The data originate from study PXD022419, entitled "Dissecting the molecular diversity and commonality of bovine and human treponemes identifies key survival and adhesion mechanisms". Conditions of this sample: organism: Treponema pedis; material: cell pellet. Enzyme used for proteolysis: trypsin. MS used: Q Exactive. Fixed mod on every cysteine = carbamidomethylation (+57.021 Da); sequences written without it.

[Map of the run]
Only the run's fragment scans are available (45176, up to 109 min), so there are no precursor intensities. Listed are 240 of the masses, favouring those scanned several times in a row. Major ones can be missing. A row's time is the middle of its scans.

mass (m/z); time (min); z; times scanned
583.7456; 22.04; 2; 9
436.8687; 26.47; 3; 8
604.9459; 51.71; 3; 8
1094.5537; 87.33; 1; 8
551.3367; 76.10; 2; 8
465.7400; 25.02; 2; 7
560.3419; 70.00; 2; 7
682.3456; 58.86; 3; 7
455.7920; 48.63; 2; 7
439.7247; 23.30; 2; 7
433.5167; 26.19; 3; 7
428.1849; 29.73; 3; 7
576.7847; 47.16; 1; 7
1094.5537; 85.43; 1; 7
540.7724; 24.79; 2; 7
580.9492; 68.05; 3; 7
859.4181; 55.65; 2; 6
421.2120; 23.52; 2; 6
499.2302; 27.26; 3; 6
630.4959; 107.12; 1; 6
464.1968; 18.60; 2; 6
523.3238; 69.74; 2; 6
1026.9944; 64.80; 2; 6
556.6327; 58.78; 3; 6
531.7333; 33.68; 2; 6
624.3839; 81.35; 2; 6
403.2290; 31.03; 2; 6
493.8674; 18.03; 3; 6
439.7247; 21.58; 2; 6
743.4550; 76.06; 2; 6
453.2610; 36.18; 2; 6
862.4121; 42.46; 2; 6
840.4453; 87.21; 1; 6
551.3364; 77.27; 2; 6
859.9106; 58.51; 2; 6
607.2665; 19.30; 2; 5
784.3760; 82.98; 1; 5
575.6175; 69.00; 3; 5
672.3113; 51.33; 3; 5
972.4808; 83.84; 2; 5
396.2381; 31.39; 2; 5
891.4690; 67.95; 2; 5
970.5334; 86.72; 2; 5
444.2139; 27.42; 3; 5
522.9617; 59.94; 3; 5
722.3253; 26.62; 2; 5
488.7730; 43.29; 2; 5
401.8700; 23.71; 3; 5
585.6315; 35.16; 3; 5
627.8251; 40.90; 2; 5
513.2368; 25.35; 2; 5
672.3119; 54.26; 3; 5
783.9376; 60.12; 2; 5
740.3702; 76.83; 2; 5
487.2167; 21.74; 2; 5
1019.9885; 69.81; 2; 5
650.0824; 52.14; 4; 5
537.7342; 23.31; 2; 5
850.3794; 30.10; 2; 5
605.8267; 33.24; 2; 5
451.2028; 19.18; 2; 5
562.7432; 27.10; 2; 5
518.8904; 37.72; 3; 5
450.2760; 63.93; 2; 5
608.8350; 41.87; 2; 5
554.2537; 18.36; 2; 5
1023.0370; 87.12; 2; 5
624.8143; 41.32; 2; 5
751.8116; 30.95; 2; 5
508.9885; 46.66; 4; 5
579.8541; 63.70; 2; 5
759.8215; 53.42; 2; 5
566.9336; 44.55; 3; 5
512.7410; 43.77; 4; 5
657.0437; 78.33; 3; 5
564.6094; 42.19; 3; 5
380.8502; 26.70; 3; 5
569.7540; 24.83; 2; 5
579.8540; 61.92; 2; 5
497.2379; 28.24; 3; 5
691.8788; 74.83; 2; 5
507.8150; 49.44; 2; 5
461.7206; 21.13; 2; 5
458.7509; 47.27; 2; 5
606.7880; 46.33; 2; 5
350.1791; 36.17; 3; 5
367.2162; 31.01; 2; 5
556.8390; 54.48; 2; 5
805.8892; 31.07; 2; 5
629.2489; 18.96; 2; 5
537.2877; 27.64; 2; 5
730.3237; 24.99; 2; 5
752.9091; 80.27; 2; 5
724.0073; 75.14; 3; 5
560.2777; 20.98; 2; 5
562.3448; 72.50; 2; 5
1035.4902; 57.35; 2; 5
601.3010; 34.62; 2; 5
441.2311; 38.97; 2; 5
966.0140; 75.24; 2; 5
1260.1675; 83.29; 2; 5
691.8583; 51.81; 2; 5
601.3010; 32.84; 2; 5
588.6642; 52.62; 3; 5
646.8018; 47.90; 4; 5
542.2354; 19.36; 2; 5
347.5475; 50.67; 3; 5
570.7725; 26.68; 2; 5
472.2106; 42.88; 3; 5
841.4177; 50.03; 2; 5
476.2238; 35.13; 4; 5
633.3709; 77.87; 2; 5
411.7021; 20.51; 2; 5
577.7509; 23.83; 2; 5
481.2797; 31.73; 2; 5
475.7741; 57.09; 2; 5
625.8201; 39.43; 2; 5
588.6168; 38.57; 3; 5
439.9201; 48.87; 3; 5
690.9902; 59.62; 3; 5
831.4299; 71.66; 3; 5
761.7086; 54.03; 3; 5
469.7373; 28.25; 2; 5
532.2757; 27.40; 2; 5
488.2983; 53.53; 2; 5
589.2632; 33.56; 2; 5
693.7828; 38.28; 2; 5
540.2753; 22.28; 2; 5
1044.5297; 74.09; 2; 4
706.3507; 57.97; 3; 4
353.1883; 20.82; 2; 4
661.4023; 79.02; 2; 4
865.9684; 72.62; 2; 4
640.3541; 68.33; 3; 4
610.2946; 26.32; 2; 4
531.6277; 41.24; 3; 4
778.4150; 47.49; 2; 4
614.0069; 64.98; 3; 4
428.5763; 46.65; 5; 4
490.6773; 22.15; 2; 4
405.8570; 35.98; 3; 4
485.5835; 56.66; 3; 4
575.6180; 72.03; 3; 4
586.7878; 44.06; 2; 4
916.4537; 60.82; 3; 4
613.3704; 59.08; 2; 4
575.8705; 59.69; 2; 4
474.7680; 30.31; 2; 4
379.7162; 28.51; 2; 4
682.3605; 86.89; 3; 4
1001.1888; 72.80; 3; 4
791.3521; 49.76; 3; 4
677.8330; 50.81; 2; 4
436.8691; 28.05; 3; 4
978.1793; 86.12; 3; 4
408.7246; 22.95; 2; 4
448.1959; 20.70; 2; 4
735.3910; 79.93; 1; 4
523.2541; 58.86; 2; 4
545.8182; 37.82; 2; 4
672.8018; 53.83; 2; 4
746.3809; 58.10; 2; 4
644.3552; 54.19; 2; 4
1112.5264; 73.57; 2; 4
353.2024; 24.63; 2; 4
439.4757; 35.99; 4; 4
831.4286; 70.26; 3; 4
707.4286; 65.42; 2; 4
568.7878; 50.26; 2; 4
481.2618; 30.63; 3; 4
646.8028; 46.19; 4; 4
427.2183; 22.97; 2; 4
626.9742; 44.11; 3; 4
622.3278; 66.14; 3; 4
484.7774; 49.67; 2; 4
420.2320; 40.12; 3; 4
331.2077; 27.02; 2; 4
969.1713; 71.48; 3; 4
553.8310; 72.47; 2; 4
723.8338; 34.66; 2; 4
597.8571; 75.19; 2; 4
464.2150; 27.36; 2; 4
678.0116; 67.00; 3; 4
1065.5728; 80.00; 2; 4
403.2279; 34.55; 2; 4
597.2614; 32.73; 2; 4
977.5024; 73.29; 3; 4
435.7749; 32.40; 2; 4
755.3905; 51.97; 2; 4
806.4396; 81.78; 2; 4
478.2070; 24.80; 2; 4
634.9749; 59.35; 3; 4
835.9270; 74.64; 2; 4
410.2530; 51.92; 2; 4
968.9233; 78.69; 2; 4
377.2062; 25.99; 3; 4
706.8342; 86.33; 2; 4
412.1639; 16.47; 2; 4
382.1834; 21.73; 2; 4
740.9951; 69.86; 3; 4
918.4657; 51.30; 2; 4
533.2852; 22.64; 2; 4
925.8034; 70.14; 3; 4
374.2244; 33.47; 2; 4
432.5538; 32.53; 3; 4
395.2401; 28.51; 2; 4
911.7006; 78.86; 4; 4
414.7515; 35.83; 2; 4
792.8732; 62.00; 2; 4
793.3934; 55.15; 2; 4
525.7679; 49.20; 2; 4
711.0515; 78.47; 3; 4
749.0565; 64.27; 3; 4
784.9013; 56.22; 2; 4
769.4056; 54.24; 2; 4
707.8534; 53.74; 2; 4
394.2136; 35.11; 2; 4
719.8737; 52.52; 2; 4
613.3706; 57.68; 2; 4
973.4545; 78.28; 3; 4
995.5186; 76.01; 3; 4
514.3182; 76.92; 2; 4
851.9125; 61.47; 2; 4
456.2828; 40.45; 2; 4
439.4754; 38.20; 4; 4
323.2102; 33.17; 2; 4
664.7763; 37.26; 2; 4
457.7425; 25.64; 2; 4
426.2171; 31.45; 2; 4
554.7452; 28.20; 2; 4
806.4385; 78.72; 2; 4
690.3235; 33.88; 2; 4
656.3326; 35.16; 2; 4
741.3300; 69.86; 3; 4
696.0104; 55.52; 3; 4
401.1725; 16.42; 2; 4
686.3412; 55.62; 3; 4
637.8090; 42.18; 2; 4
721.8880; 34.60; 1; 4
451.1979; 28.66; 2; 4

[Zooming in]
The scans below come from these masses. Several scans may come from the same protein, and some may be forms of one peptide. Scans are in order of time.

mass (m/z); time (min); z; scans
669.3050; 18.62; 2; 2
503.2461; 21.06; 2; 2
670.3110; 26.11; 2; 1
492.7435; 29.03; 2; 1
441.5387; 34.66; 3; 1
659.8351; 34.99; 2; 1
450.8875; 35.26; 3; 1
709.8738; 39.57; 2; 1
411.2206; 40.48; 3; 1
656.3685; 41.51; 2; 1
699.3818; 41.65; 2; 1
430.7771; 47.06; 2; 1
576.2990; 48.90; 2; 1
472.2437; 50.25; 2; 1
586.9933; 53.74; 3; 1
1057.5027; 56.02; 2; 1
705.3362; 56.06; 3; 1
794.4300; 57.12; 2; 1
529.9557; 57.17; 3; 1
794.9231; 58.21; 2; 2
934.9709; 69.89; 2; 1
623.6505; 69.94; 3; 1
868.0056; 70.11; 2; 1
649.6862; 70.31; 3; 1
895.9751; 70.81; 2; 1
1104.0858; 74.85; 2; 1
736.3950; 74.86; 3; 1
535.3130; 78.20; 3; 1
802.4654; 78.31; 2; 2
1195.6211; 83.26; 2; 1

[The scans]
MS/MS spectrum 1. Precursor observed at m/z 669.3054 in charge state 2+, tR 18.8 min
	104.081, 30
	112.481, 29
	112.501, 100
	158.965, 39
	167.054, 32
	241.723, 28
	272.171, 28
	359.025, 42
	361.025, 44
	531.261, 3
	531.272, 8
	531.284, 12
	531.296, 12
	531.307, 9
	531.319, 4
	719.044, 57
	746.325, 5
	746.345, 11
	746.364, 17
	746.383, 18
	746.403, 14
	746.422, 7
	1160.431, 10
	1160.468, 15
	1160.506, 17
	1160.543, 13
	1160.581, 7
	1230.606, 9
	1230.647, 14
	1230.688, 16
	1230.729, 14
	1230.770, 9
Rank 1: IDSM[Oxidation]ESQGTTPR
Reliability: 0.90
What each peak is: {"y2": 272.171, "y5": 531.284, "y7": 746.383}

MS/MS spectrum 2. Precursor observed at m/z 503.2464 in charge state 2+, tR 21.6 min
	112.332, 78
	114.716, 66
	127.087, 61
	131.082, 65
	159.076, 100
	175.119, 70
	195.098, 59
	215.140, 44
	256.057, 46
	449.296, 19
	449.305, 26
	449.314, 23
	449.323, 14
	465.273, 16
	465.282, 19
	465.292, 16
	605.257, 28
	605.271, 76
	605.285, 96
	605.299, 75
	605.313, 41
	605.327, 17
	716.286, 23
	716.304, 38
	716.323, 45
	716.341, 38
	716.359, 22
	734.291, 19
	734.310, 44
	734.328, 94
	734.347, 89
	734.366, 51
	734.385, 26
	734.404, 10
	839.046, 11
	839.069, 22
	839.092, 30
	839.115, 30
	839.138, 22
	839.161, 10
Rank 1: TGLETEAER
Reliability: 0.98
What each peak is: {"y1": 175.119, "y5": 605.285, "y6": 734.328, "b2": 159.076, "y6-H2O": 716.323, "a2": 131.082}

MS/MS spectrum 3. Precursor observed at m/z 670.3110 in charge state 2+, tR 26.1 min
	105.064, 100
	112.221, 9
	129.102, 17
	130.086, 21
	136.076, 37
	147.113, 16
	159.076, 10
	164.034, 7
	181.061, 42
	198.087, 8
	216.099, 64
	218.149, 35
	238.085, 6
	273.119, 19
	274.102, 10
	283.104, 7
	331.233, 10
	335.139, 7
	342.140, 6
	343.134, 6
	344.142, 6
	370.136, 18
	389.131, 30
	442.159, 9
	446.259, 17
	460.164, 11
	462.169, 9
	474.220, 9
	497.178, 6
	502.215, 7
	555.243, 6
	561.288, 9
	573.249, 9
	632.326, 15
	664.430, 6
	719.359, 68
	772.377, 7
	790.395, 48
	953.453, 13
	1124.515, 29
Rank 1: SQGNYASADDIAK
Reliability: 0.99
What each peak is: {"y1": 147.113, "y2": 218.149, "y3": 331.233, "y4": 446.259, "y5": 561.288, "y6": 632.326, "y7": 719.359, "y8": 790.395, "y9": 953.453, "y11": 1124.515, "b2": 216.099, "b3": 273.119, "y1-H2O": 129.102, "y1-NH3": 130.086, "y8-H2O": 772.377, "b2-H2O": 198.087, "b4-NH3": 370.136, "internal AS": 159.076, "internal SAD": 274.102, "internal DDI": 344.142, "internal SADD": 389.131, "imm(Y)": 136.076}

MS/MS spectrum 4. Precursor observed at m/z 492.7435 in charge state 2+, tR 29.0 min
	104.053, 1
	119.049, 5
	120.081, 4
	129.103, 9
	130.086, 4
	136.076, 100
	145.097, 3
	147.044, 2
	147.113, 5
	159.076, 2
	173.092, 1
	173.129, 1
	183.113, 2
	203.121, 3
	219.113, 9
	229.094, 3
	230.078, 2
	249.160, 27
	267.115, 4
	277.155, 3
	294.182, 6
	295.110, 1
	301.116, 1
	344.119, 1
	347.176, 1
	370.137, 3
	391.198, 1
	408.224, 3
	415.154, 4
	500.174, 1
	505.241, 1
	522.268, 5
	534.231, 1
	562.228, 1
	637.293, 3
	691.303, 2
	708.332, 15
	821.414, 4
Rank 1: YLADNNFK
Reliability: 0.99
What each peak is: {"y1": 147.113, "y2": 294.182, "y3": 408.224, "y4": 522.268, "y5": 637.293, "y6": 708.332, "y7": 821.414, "b2": 277.155, "b6": 691.303, "y1-H2O": 129.103, "y1-NH3": 130.086, "y3-NH3": 391.198, "y4-NH3": 505.241, "a2": 249.160, "internal NN": 229.094, "internal DN": 230.078, "internal ADN": 301.116, "internal DNN": 344.119, "internal ADNN": 415.154, "imm(F)": 120.081, "imm(Y)": 136.076}

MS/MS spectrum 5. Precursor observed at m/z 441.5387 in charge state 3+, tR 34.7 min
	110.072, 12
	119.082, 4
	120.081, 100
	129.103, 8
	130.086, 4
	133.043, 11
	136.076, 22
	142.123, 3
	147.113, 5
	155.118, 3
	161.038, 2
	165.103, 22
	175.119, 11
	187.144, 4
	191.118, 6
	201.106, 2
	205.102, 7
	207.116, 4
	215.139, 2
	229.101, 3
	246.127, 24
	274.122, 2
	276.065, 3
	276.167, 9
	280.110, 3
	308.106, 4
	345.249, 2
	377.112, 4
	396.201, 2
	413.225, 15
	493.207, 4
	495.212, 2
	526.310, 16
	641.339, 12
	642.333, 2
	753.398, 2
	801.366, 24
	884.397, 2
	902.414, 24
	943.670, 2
Rank 1: FCLTCDIHTR
Reliability: 0.99
What each peak is: {"y1": 175.119, "y2": 276.167, "y3": 413.225, "y3++": 207.116, "y4": 526.310, "y5": 641.339, "y6": 801.366, "y7": 902.414, "b2": 308.106, "y3-NH3": 396.201, "y7-H2O": 884.397, "a2": 280.110, "internal LT-CO": 187.144, "internal LT": 215.139, "internal CL-CO": 246.127, "internal CL": 274.122, "internal CD": 276.065, "internal TCD": 377.112, "imm(H)": 110.072, "imm(F)": 120.081, "imm(C(cam))": 133.043}

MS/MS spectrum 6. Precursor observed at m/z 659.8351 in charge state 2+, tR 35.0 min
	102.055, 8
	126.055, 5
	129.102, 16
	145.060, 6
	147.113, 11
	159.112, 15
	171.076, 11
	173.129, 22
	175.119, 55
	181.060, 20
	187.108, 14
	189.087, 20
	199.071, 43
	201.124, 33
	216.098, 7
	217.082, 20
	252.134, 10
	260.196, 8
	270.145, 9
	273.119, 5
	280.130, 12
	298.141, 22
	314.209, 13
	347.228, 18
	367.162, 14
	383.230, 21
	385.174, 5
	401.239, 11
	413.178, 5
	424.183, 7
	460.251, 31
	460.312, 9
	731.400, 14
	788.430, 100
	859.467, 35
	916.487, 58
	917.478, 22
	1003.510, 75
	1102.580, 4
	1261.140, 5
Rank 1: ESVSGAGASIGLDR
Reliability: 0.99
What each peak is: {"y1": 175.119, "y4": 460.251, "y7": 731.400, "y8": 788.430, "y9": 859.467, "y10": 916.487, "y11": 1003.510, "y12": 1102.580, "b2": 217.082, "y2-NH3": 273.119, "b2-H2O": 199.071, "b3-H2O": 298.141, "b4-H2O": 385.174, "a1": 102.055, "a2": 189.087, "internal SG": 145.060, "internal SV-CO": 159.112, "internal SI-CO": 173.129, "internal SV": 187.108, "internal SI": 201.124, "internal SGA": 216.098}

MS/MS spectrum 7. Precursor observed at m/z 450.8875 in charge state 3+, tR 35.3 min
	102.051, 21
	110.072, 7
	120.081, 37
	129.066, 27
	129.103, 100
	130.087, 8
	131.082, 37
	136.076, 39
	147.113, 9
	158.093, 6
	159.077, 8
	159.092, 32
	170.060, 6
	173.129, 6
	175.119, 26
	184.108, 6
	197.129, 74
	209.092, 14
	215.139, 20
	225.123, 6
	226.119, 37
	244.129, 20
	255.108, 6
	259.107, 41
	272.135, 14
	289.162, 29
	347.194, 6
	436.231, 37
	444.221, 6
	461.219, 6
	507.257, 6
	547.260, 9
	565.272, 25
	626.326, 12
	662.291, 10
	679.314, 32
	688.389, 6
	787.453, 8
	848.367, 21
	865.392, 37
Rank 1: EIDKWNEFNR
Reliability: 0.80
Alternatives: DIEKWNEFNR (0.10)
What each peak is for the first candidate: {"y1": 175.119, "y2": 289.162, "y3": 436.231, "y4": 565.272, "y5": 679.314, "y6": 865.392, "y1-NH3": 158.093, "y2-NH3": 272.135, "y4-H2O": 547.260, "y5-NH3": 662.291, "y6-NH3": 848.367, "b2-H2O": 225.123, "a2": 215.139, "imm(F)": 120.081, "imm(W)": 159.092}

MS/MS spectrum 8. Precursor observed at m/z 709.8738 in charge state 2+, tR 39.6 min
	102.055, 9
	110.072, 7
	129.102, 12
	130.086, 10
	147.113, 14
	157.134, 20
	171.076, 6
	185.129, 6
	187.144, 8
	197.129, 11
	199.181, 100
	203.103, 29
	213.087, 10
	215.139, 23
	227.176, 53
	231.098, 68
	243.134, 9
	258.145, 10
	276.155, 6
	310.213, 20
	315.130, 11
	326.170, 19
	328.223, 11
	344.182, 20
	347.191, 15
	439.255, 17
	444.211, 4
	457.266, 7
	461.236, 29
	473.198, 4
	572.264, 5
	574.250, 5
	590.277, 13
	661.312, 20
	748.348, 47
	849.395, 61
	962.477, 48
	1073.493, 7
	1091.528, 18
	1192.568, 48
Rank 1: LLTELTSAENAEK
Reliability: 0.99
What each peak is: {"y1": 147.113, "y2": 276.155, "y3": 347.191, "y4": 461.236, "y5": 590.277, "y6": 661.312, "y7": 748.348, "y8": 849.395, "y9": 962.477, "y10": 1091.528, "y11": 1192.568, "b2": 227.176, "b3": 328.223, "b4": 457.266, "y1-H2O": 129.102, "y1-NH3": 130.086, "y2-H2O": 258.145, "y4-NH3": 444.211, "y5-H2O": 572.264, "b3-H2O": 310.213, "b4-H2O": 439.255, "a2": 199.181, "internal LT-CO": 187.144, "internal LT-H2O": 197.129, "internal TE-CO": 203.103, "internal TE-H2O": 213.087, "internal LT": 215.139, "internal TE": 231.098, "internal EL": 243.134, "internal AEN": 315.130, "internal LTE-H2O": 326.170, "internal LTE": 344.182, "imm(E)": 102.055}

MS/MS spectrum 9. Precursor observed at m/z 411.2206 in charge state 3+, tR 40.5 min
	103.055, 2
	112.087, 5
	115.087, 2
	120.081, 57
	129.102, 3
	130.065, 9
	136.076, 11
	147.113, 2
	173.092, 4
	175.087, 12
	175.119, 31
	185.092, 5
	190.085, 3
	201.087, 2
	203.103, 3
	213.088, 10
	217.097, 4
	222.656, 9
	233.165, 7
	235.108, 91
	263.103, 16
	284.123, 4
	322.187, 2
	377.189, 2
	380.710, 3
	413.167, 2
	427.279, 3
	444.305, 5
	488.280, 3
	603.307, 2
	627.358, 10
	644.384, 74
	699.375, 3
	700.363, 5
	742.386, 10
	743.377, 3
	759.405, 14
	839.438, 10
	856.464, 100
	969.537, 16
Rank 1: DFLPDAEIRR
Reliability: 0.99
What each peak is: {"y1": 175.119, "y3": 444.305, "y3++": 222.656, "y5": 644.384, "y6": 759.405, "y7": 856.464, "b2": 263.103, "y3-NH3": 427.279, "y5-NH3": 627.358, "y6-NH3": 742.386, "y7-NH3": 839.438, "a2": 235.108, "internal AE-CO": 173.092, "internal PD-CO": 185.092, "internal AE": 201.087, "internal PD": 213.088, "internal PDA": 284.123, "internal PDAE": 413.167, "imm(R-NH3)": 112.087, "imm(F)": 120.081}

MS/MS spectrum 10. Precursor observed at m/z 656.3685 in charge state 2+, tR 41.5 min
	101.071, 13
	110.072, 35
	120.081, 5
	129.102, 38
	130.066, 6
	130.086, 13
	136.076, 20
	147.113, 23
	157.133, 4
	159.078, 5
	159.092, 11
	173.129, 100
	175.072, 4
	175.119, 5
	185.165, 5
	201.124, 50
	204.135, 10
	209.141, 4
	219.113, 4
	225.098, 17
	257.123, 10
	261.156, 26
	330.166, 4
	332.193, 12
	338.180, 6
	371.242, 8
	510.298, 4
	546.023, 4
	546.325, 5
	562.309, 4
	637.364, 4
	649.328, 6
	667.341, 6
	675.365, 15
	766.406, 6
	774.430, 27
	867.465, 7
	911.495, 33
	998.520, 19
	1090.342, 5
Rank 1: TVLSHVETLAGGK
Reliability: 0.99
What each peak is: {"y1": 147.113, "y2": 204.135, "y3": 261.156, "y4": 332.193, "y6": 546.325, "y7": 675.365, "y8": 774.430, "y9": 911.495, "y10": 998.520, "b2": 201.124, "b6": 637.364, "b7": 766.406, "b8": 867.465, "y1-H2O": 129.102, "y1-NH3": 130.086, "a2": 173.129, "internal SH": 225.098, "internal VET": 330.166, "internal LSH": 338.180, "imm(H)": 110.072}

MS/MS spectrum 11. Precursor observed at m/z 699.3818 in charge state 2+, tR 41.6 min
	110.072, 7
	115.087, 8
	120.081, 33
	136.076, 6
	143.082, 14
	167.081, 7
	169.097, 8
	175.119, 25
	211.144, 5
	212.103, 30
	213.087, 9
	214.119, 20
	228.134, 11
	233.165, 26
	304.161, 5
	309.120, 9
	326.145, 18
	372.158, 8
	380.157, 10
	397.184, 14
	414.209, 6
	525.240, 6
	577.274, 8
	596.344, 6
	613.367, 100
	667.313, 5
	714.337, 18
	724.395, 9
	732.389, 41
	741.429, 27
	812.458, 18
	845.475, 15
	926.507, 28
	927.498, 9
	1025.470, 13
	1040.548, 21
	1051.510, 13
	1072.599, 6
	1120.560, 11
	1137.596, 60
Rank 1: LFPNNAQPIVER
Reliability: 0.99
What each peak is: {"y1": 175.119, "y2": 304.161, "y5": 613.367, "y6": 741.429, "y7": 812.458, "y8": 926.507, "y9": 1040.548, "y10": 1137.596, "y5-NH3": 596.344, "y6-NH3": 724.395, "a2": 233.165, "internal PI": 211.144, "internal PN": 212.103, "internal PNN": 326.145, "internal PNNA": 397.184, "internal PNNAQ": 525.240, "imm(F)": 120.081}
Likely co-fragmented peptide: AAAINIIPSTTGAAK, charge 2, m/z 699.90; its peaks: b2 143.082, b3 214.119, y8 732.389, y9 845.475, y11 1072.599

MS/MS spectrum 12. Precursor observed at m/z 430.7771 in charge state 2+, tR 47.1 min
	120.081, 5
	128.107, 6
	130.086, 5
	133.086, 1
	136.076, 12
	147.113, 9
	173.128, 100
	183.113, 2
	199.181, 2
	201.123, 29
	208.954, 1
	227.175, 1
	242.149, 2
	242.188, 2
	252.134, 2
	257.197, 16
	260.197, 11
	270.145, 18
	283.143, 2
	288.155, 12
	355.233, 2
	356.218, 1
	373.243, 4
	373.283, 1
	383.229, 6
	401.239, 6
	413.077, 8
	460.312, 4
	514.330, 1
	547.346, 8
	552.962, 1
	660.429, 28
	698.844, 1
Rank 1: TVLSSLLK
Reliability: 0.99
What each peak is: {"y1": 147.113, "y2": 260.197, "y3": 373.283, "y4": 460.312, "y5": 547.346, "y6": 660.429, "b2": 201.123, "b4": 401.239, "y1-NH3": 130.086, "y2-H2O": 242.188, "b2-H2O": 183.113, "b4-H2O": 383.229, "a2": 173.128, "a4": 373.243, "internal LL-CO": 199.181, "internal LL": 227.175, "internal LSS-H2O": 270.145, "internal LSS": 288.155}

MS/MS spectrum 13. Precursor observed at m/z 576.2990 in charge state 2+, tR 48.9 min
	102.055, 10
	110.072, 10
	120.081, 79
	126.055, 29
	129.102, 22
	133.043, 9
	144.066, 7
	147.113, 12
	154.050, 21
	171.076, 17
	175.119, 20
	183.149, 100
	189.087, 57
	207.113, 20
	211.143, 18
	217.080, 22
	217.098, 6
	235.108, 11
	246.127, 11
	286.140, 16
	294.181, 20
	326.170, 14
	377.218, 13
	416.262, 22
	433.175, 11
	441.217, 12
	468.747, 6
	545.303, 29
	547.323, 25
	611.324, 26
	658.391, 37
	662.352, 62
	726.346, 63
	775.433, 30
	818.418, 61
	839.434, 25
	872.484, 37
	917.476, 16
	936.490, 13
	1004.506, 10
Rank 1: FSVCLEGIAR
Reliability: 0.99
What each peak is: {"y1": 175.119, "y4": 416.262, "y5": 545.303, "y6": 658.391, "y7": 818.418, "y8": 917.476, "y9": 1004.506, "b2": 235.108, "b2-H2O": 217.098, "a2": 207.113, "imm(E)": 102.055, "imm(F)": 120.081, "imm(C(cam))": 133.043}
Likely co-fragmented peptide: SEPIDGLM[Oxidation]FK, charge 2, m/z 576.79; its peaks: y1 147.113, b2 217.080, y2 294.181, y3 441.217, y5 611.324, y6 726.346, y7 839.434, y8 936.490

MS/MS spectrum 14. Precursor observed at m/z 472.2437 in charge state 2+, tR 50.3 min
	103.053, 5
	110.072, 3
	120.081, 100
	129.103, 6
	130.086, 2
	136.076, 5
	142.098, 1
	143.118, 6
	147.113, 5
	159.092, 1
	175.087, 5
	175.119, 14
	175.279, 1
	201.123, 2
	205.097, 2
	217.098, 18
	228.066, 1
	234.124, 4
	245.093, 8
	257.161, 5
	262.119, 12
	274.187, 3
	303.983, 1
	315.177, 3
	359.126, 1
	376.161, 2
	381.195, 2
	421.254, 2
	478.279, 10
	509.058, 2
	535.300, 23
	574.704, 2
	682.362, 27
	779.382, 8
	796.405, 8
Rank 1: FNFGGFVR
Reliability: 0.99
What each peak is: {"y1": 175.119, "y2": 274.187, "y3": 421.254, "y4": 478.279, "y5": 535.300, "y6": 682.362, "y7": 796.405, "b2": 262.119, "y2-NH3": 257.161, "y7-NH3": 779.382, "b2-NH3": 245.093, "a2": 234.124, "a3": 381.195, "internal FG": 205.097, "internal NFGG": 376.161, "imm(F)": 120.081}

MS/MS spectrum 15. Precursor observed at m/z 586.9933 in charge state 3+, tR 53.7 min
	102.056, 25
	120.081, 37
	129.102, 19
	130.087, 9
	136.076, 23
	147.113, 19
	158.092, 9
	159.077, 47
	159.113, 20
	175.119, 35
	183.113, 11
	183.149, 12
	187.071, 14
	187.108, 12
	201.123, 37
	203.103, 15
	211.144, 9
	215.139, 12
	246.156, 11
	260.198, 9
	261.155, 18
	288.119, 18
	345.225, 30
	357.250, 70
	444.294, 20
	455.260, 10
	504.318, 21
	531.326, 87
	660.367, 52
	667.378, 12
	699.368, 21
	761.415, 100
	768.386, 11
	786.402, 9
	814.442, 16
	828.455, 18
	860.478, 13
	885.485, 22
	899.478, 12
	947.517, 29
Rank 1: INDKDILSVTESVVAR
Reliability: 0.99
What each peak is: {"y1": 175.119, "y2": 246.156, "y3": 345.225, "y4": 444.294, "y5": 531.326, "y6": 660.367, "y7": 761.415, "y8": 860.478, "y9": 947.517, "b6": 699.368, "b8": 899.478, "y1-NH3": 158.092, "y15-H2O++": 814.442, "internal SV-CO": 159.113, "internal LS-H2O": 183.113, "internal SV": 187.108, "internal LS": 201.123, "imm(E)": 102.056}
Likely co-fragmented peptide: TGEAFYFPLK, charge 2, m/z 586.80; its peaks: y1 147.113, b2 159.077, y2 260.198, b3 288.119, y3 357.250, y4 504.318, y5 667.378, y7 885.485

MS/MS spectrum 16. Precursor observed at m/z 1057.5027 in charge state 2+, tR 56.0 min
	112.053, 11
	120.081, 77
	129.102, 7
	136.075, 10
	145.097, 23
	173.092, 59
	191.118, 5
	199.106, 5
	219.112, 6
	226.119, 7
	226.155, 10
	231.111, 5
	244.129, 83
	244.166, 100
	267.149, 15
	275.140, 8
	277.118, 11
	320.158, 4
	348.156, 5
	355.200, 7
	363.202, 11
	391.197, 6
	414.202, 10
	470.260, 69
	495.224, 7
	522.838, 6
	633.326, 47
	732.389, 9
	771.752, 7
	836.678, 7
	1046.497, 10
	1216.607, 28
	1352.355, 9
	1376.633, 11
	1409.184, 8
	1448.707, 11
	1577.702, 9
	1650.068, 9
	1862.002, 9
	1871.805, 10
Rank 1: TAAFFEACGINAEVYPEPK
Reliability: 0.99
What each peak is: {"y2": 244.166, "y4": 470.260, "y5": 633.326, "y6": 732.389, "y9": 1046.497, "y11": 1216.607, "y12": 1376.633, "b2": 173.092, "b3": 244.129, "b4": 391.197, "y1-H2O": 129.102, "y2-H2O": 226.155, "y3-H2O": 355.200, "b3-H2O": 226.119, "a2": 145.097, "a4": 363.202, "internal AF-CO": 191.118, "internal AF": 219.112, "internal FE": 277.118, "internal FEA": 348.156, "internal AFFE": 495.224, "imm(F)": 120.081, "imm(Y)": 136.075}

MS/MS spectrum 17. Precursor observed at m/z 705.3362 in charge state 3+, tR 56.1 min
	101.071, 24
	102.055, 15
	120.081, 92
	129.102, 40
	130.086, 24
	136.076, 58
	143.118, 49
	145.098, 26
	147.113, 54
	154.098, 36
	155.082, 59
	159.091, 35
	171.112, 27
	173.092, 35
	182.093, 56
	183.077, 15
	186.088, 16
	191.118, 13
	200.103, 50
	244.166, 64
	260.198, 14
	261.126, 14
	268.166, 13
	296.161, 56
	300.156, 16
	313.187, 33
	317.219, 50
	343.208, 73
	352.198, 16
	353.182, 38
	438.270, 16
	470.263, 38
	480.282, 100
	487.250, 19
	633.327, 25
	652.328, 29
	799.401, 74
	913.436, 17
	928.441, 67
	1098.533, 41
The same neutral mass as scan 16, at another charge and at about the same time. Shared peaks include scan 16's b2, y2, y4 and y5.
Rank 1: TAAFFEACGINAEVYPEPK
Reliability: 0.90
What each peak is: {"y1": 147.113, "y2": 244.166, "y4": 470.263, "y5": 633.327, "b2": 173.092, "y1-H2O": 129.102, "y1-NH3": 130.086, "b2-H2O": 155.082, "a2": 145.098, "internal AEV": 300.156, "imm(E)": 102.055, "imm(F)": 120.081, "imm(Y)": 136.076}
Likely co-fragmented peptide: QALGIEFGDYGLK, charge 2, m/z 705.87; its peaks: b2 200.103, y2 260.198, b3 313.187, y3 317.219, y4 480.282, y6 652.328, y7 799.401, y8 928.441

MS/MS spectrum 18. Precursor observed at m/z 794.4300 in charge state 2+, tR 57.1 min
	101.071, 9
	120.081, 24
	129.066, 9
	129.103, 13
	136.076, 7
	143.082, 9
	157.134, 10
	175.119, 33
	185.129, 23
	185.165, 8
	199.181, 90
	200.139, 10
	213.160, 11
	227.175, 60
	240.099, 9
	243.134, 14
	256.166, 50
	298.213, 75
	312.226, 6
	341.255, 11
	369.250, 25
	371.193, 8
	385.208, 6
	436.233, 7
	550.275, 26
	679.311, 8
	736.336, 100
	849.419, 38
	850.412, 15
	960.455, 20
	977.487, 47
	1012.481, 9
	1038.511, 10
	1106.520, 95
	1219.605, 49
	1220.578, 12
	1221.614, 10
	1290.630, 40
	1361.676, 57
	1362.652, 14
Rank 1: LIAALEQLGENNFR
Reliability: 0.99
What each peak is: {"y1": 175.119, "y3": 436.233, "y4": 550.275, "y5": 679.311, "y6": 736.336, "y7": 849.419, "y8": 977.487, "y9": 1106.520, "y10": 1219.605, "y11": 1290.630, "y12": 1361.676, "b2": 227.175, "b3": 298.213, "b4": 369.250, "y8-NH3": 960.455, "a2": 199.181, "a4": 341.255, "internal AA": 143.082, "internal IA-CO": 157.134, "internal IA": 185.129, "internal LE": 243.134, "internal IAA": 256.166, "internal LEQ": 371.193, "internal AALE": 385.208, "imm(Q)": 101.071, "imm(F)": 120.081}

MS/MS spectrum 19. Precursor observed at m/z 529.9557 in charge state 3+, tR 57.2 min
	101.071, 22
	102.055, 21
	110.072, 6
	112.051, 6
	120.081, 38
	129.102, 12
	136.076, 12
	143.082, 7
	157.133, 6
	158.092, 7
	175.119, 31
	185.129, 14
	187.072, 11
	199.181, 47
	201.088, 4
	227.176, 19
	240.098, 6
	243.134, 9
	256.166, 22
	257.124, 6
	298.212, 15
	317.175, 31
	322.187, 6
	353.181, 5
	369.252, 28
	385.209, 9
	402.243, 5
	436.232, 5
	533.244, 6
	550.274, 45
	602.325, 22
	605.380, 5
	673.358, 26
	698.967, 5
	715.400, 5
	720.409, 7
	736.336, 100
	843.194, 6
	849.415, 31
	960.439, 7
The same neutral mass as scan 18, at another charge and at about the same time. Shared peaks include that scan's b2, b3, b4, y1, y3, y4, y6 and y7.
Rank 1: LIAALEQLGENNFR
Reliability: 0.99
What each peak is: {"y1": 175.119, "y2": 322.187, "y3": 436.232, "y4": 550.274, "y6": 736.336, "y7": 849.415, "b2": 227.176, "b3": 298.212, "b4": 369.252, "y1-NH3": 158.092, "y4-NH3": 533.244, "y8-NH3": 960.439, "a2": 199.181, "internal AA": 143.082, "internal IA-CO": 157.133, "internal IA": 185.129, "internal GE": 187.072, "internal LE": 243.134, "internal IAA": 256.166, "internal AALE": 385.209, "imm(Q)": 101.071, "imm(E)": 102.055, "imm(F)": 120.081}

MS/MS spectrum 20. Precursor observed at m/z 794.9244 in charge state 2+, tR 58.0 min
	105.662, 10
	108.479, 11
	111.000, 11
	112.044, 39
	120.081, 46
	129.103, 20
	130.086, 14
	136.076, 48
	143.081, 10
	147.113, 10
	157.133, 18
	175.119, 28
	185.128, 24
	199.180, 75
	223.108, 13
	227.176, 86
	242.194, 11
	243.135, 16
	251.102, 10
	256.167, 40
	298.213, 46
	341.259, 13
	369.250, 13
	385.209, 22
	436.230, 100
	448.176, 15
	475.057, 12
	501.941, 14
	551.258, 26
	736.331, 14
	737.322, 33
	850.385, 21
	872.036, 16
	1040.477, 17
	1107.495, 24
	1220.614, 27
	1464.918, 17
Compared with scan 18, the neutral mass is about 0.99 Da heavier. Shared peaks include scan 18's b2, b3, b4, y1 and y3. Shifted by that mass: that scan's y4 to 551.258, y6 to 737.322.
Rank 1: LIAALEQLGEN[Deamidated]NFR
Reliability: 0.98
What each peak is: {"y1": 175.119, "y3": 436.230, "y4": 551.258, "y6": 737.322, "b2": 227.176, "b3": 298.213, "b4": 369.250, "a2": 199.180, "internal AA": 143.081, "internal IA-CO": 157.133, "internal IA": 185.128, "internal LE": 243.135, "internal IAA": 256.167, "internal AALE": 385.209, "imm(F)": 120.081}

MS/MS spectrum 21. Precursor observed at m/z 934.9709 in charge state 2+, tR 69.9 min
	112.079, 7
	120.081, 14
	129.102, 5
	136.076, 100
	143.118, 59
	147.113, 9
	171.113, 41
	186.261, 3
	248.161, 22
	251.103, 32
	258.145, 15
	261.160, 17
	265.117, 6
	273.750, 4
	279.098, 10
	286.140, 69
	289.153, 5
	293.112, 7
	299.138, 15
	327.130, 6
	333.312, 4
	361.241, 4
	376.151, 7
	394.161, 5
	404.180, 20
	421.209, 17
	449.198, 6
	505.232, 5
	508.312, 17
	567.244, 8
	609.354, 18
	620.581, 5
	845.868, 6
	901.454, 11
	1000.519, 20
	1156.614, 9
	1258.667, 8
Rank 1: GLDYYTGVVYETFLTK
Reliability: 0.99
What each peak is: {"y1": 147.113, "y2": 248.161, "y3": 361.241, "y4": 508.312, "y5": 609.354, "y7": 901.454, "y8": 1000.519, "y10": 1156.614, "b2": 171.113, "b3": 286.140, "b4": 449.198, "y1-H2O": 129.102, "a2": 143.118, "a3": 258.145, "internal FL": 261.160, "internal YT": 265.117, "internal YE": 293.112, "internal YY-CO": 299.138, "internal YY": 327.130, "internal YET": 394.161, "imm(F)": 120.081, "imm(Y)": 136.076}

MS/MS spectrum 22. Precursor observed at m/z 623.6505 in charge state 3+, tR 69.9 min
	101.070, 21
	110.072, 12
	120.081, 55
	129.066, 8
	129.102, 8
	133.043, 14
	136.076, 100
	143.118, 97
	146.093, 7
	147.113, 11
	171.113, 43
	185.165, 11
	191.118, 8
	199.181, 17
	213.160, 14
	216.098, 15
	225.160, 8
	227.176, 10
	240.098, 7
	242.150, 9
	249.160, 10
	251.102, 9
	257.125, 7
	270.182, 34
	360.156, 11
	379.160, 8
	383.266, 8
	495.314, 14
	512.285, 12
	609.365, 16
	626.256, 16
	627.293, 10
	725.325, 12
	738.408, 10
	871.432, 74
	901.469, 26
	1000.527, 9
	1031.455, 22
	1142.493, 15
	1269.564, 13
Same neutral mass as scan 21, in a different charge state and at about the same time. Recurring here: that scan's b2, y1, y5, y7 and y8.
Rank 1: GLDYYTGVVYETFLTK
Reliability: 0.90
What each peak is: {"y1": 147.113, "y5": 609.365, "y6": 738.408, "y7": 901.469, "y8": 1000.527, "b2": 171.113, "y1-H2O": 129.102, "a2": 143.118, "imm(F)": 120.081, "imm(Y)": 136.076}
Likely co-fragmented peptide: GLVLIAFSQYLQQCPFDEHVK, charge 4, m/z 623.82; its peaks: b3 270.182, b4 383.266, y4 512.285, y7 871.432

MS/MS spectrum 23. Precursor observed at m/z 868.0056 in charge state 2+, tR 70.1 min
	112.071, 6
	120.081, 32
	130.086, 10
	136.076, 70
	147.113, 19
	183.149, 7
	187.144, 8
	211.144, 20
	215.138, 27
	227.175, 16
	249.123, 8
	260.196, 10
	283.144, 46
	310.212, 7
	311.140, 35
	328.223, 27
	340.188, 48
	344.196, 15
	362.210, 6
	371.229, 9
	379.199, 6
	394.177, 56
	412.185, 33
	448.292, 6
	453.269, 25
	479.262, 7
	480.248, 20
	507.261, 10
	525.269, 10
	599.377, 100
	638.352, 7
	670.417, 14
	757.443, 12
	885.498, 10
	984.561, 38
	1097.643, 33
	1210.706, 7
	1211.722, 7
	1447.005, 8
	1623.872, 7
Rank 1: YFTLLIVQSAPLEIK
Reliability: 0.99
What each peak is: {"y1": 147.113, "y2": 260.196, "y5": 599.377, "y6": 670.417, "y7": 757.443, "y8": 885.498, "y9": 984.561, "y10": 1097.643, "b2": 311.140, "b3": 412.185, "b4": 525.269, "b5": 638.352, "y1-NH3": 130.086, "y3-H2O": 371.229, "b3-H2O": 394.177, "b4-H2O": 507.261, "a2": 283.144, "internal PL-CO": 183.149, "internal TL-CO": 187.144, "internal PL": 211.144, "internal TL": 215.138, "internal LL": 227.175, "internal FT": 249.123, "internal TLL-H2O": 310.212, "internal TLL": 328.223, "internal PLE": 340.188, "internal PLEI": 453.269, "imm(F)": 120.081, "imm(Y)": 136.076}

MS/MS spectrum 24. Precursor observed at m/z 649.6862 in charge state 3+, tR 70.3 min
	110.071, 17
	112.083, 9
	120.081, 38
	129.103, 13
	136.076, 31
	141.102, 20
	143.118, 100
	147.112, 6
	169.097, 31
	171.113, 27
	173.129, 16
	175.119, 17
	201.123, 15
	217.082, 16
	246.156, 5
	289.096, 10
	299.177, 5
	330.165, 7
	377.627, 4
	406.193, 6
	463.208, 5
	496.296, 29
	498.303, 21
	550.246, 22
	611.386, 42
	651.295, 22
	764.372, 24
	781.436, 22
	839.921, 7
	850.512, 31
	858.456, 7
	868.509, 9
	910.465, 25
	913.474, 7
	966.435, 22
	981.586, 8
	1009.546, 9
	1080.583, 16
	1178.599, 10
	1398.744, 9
Rank 1: RLIDLIGSLSDLTSGSGDK
Reliability: 0.99
What each peak is: {"y1": 147.112, "y4": 406.193, "y5": 463.208, "y6": 550.246, "y7": 651.295, "y8": 764.372, "y10": 966.435, "b4": 498.303, "b5": 611.386, "b8": 868.509, "y1-H2O": 129.103, "b8-H2O": 850.512, "internal DLT": 330.165}

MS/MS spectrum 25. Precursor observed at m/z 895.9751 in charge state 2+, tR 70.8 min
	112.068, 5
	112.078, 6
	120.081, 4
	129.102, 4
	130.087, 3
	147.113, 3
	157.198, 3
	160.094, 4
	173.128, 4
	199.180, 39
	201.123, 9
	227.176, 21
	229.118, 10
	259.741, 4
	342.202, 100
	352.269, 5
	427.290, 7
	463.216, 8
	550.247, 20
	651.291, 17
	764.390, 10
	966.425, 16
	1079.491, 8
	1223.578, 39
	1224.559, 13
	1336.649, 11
Compared with scan 24, the neutral mass is about 156.10 Da lighter. Shared peaks include that scan's y1, y5, y6, y7, y8 and y10. Moved by the same mass: scan 24's b4 to 342.202 (b3 here).
Rank 1: LIDLIGSLSDLTSGSGDK
Reliability: 0.99
What each peak is: {"y1": 147.113, "y5": 463.216, "y6": 550.247, "y7": 651.291, "y8": 764.390, "y10": 966.425, "y13": 1223.578, "y14": 1336.649, "b2": 227.176, "b3": 342.202, "y1-H2O": 129.102, "y1-NH3": 130.087, "a2": 199.180, "internal SL-CO": 173.128, "internal SL": 201.123, "internal ID": 229.118}

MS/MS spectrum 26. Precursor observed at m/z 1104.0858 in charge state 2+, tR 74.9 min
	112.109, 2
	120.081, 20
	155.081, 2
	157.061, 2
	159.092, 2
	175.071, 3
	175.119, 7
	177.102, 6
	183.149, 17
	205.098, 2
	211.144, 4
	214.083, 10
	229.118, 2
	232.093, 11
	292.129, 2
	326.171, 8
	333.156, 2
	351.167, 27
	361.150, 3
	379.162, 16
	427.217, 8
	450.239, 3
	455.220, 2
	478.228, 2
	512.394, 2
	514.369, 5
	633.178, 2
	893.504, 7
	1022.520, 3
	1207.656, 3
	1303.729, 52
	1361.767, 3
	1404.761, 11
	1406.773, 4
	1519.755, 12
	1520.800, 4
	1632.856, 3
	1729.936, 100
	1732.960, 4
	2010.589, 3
Rank 1: SSGFVPIDTPALEYSEILLR
Reliability: 0.99
What each peak is: {"y1": 175.119, "y4": 514.369, "y7": 893.504, "y11": 1303.729, "y12": 1404.761, "y14": 1632.856, "y15": 1729.936, "b2": 175.071, "b3": 232.093, "b4": 379.162, "b5": 478.228, "b2-H2O": 157.061, "b3-H2O": 214.083, "b4-H2O": 361.150, "a4": 351.167, "internal GF-CO": 177.102, "internal PI-CO": 183.149, "internal GF": 205.098, "internal PI": 211.144, "internal ID": 229.118, "internal SGF": 292.129, "internal PID": 326.171, "internal PIDT": 427.217, "imm(F)": 120.081}

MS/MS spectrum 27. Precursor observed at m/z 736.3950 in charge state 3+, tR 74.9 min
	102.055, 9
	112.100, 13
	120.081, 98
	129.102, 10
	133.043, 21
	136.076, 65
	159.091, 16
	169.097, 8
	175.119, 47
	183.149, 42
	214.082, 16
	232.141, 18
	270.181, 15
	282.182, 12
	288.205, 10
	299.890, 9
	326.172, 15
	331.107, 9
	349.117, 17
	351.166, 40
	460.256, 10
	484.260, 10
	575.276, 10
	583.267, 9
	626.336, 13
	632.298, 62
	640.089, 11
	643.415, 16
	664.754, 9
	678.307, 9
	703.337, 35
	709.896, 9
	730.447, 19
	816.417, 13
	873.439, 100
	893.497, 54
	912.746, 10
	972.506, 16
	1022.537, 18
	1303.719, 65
Same neutral mass as scan 26, in a different charge state and at about the same time. Shared peaks include that scan's y1, y7 and y11.
Rank 1: SSGFVPIDTPALEYSEILLR
Reliability: 0.90
What each peak is: {"y1": 175.119, "y2": 288.205, "y5": 643.415, "y6": 730.447, "y7": 893.497, "y8": 1022.537, "y11": 1303.719, "b6": 575.276, "b3-H2O": 214.082, "internal PA": 169.097, "internal PAL": 282.182, "internal PID": 326.172, "imm(E)": 102.055, "imm(F)": 120.081, "imm(Y)": 136.076}

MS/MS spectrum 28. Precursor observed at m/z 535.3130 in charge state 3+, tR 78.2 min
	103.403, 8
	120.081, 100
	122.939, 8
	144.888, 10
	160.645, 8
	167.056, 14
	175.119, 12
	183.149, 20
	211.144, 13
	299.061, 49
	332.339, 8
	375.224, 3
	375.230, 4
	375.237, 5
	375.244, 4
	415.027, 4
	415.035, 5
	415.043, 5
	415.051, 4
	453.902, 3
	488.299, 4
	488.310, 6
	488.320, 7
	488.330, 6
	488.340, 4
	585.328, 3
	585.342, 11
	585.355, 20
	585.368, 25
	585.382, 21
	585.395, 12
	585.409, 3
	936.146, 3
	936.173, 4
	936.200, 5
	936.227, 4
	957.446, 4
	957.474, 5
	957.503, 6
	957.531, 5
Rank 1: FGSSPIGLIFPILSR
Reliability: 0.90
What each peak is: {"y1": 175.119, "y3": 375.237, "y4": 488.320, "y5": 585.368, "imm(F)": 120.081}

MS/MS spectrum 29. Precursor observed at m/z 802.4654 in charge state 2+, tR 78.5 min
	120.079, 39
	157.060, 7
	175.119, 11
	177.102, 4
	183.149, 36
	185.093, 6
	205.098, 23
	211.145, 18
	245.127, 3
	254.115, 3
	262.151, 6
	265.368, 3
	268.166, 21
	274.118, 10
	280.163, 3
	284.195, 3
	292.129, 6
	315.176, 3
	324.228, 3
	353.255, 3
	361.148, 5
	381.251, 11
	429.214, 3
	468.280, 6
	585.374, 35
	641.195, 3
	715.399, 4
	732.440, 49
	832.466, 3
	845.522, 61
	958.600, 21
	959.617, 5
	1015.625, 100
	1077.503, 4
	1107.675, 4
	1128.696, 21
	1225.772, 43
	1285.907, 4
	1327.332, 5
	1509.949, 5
Rank 1: FGSSPIGLIFPILSR
Reliability: 0.99
What each peak is: {"y1": 175.119, "y2": 262.151, "y5": 585.374, "y6": 732.440, "y7": 845.522, "y8": 958.600, "y9": 1015.625, "y10": 1128.696, "y11": 1225.772, "b2": 205.098, "b3": 292.129, "y2-NH3": 245.127, "b3-H2O": 274.118, "b4-H2O": 361.148, "a2": 177.102, "internal PI-CO": 183.149, "internal SP": 185.093, "internal PI": 211.145, "internal PIG": 268.166, "internal IGL": 284.195, "internal PIL": 324.228, "internal PIGL": 381.251, "imm(F)": 120.079}

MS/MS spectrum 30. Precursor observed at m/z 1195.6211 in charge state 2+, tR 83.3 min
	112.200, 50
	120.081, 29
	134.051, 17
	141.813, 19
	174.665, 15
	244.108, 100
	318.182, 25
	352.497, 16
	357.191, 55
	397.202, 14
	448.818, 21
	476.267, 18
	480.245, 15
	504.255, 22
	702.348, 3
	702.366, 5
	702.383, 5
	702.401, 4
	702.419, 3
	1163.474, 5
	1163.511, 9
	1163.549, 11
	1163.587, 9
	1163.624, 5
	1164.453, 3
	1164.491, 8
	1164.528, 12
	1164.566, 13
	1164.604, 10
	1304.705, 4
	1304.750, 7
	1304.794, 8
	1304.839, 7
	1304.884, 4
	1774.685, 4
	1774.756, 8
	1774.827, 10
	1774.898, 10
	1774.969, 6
Rank 1: WGIFIPEGLTLPVNLDEDSFK
Reliability: 0.60
Alternatives: something else (0.40)
What each peak is: {"y10": 1163.549, "b2": 244.108, "b3": 357.191, "b4": 504.255, "a4": 476.267, "internal GIF": 318.182, "imm(F)": 120.081}

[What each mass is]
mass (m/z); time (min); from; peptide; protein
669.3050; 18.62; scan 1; IDSM[Oxidation]ESQGTTPR; Coenzyme F420:L-glutamate ligase-like domain-containing protein (S5ZWJ7)
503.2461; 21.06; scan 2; TGLETEAER; Adenylate/guanylate cyclase catalytic (S5ZZ44)
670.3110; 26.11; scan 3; SQGNYASADDIAK; Coenzyme F420:L-glutamate ligase-like domain-containing protein (S5ZWJ7)
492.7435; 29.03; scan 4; YLADNNFK; Coenzyme F420:L-glutamate ligase-like domain-containing protein (S5ZWJ7)
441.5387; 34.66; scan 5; FCLTCDIHTR; Coenzyme F420:L-glutamate ligase-like domain-containing protein (S5ZWJ7)
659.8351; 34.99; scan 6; ESVSGAGASIGLDR; hisS
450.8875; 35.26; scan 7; EIDKWNEFNR (uncertain); -
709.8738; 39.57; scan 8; LLTELTSAENAEK; hisS
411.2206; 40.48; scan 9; DFLPDAEIRR; hisS
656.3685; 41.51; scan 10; TVLSHVETLAGGK; hisS
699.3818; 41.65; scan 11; LFPNNAQPIVER; Coenzyme F420:L-glutamate ligase-like domain-containing protein (S5ZWJ7)
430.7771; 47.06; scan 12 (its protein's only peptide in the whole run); TVLSSLLK; endopeptidase La (A0AA87NL21) (rests on one peptide)
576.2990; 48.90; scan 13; FSVCLEGIAR; Coenzyme F420:L-glutamate ligase-like domain-containing protein (S5ZWJ7)
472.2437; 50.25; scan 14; FNFGGFVR; Adenylate/guanylate cyclase catalytic (S5ZZ44)
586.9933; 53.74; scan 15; INDKDILSVTESVVAR; Coenzyme F420:L-glutamate ligase-like domain-containing protein (S5ZWJ7)
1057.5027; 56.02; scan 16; TAAFFEACGINAEVYPEPK; hisS
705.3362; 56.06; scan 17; TAAFFEACGINAEVYPEPK; hisS
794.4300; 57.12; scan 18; LIAALEQLGENNFR; hisS
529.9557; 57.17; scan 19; LIAALEQLGENNFR; hisS
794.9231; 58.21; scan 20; LIAALEQLGEN[Deamidated]NFR; hisS
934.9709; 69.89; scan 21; GLDYYTGVVYETFLTK; hisS
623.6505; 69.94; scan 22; GLDYYTGVVYETFLTK; hisS
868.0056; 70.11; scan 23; YFTLLIVQSAPLEIK; Histidine kinase/HSP90-like ATPase domain-containing protein (A0AA87TG24)
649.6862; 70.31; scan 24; RLIDLIGSLSDLTSGSGDK; Coenzyme F420:L-glutamate ligase-like domain-containing protein (S5ZWJ7)
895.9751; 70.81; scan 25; LIDLIGSLSDLTSGSGDK; Coenzyme F420:L-glutamate ligase-like domain-containing protein (S5ZWJ7)
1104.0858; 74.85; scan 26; SSGFVPIDTPALEYSEILLR; hisS
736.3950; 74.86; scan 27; SSGFVPIDTPALEYSEILLR; hisS
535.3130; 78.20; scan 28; FGSSPIGLIFPILSR; Coenzyme F420:L-glutamate ligase-like domain-containing protein (S5ZWJ7)
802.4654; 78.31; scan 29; FGSSPIGLIFPILSR; Coenzyme F420:L-glutamate ligase-like domain-containing protein (S5ZWJ7)
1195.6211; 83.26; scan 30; WGIFIPEGLTLPVNLDEDSFK (uncertain); hisS, if the peptide is right

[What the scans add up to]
- Scans 1, 3, 4, 5, 11, 13, 15, 24, 25, 28 and 29: 10 peptides of Coenzyme F420:L-glutamate ligase-like domain-containing protein (TPE_2291, S5ZWJ7, Treponema pedis). These scans cover residues 42-70, 76-90, 93-102, 193-202, 252-263, 320-327 and 353-383 of its 399 residues.
- Scans 2 and 14: 2 peptides of Adenylate/guanylate cyclase catalytic (TPE_0982, S5ZZ44, Treponema pedis). These scans cover residues 455-463 and 601-608 of its 624 residues.
- Scans 6, 8, 9, 10, 16, 17, 18, 19, 20, 21, 22, 26 and 27: 8 peptides of Histidine--tRNA ligase (hisS, S5ZN09, Treponema pedis). These scans cover residues 15-24, 37-56, 203-215, 234-246, 278-293, 316-343 and 365-383 of its 444 residues. Scan 30 may belong here too.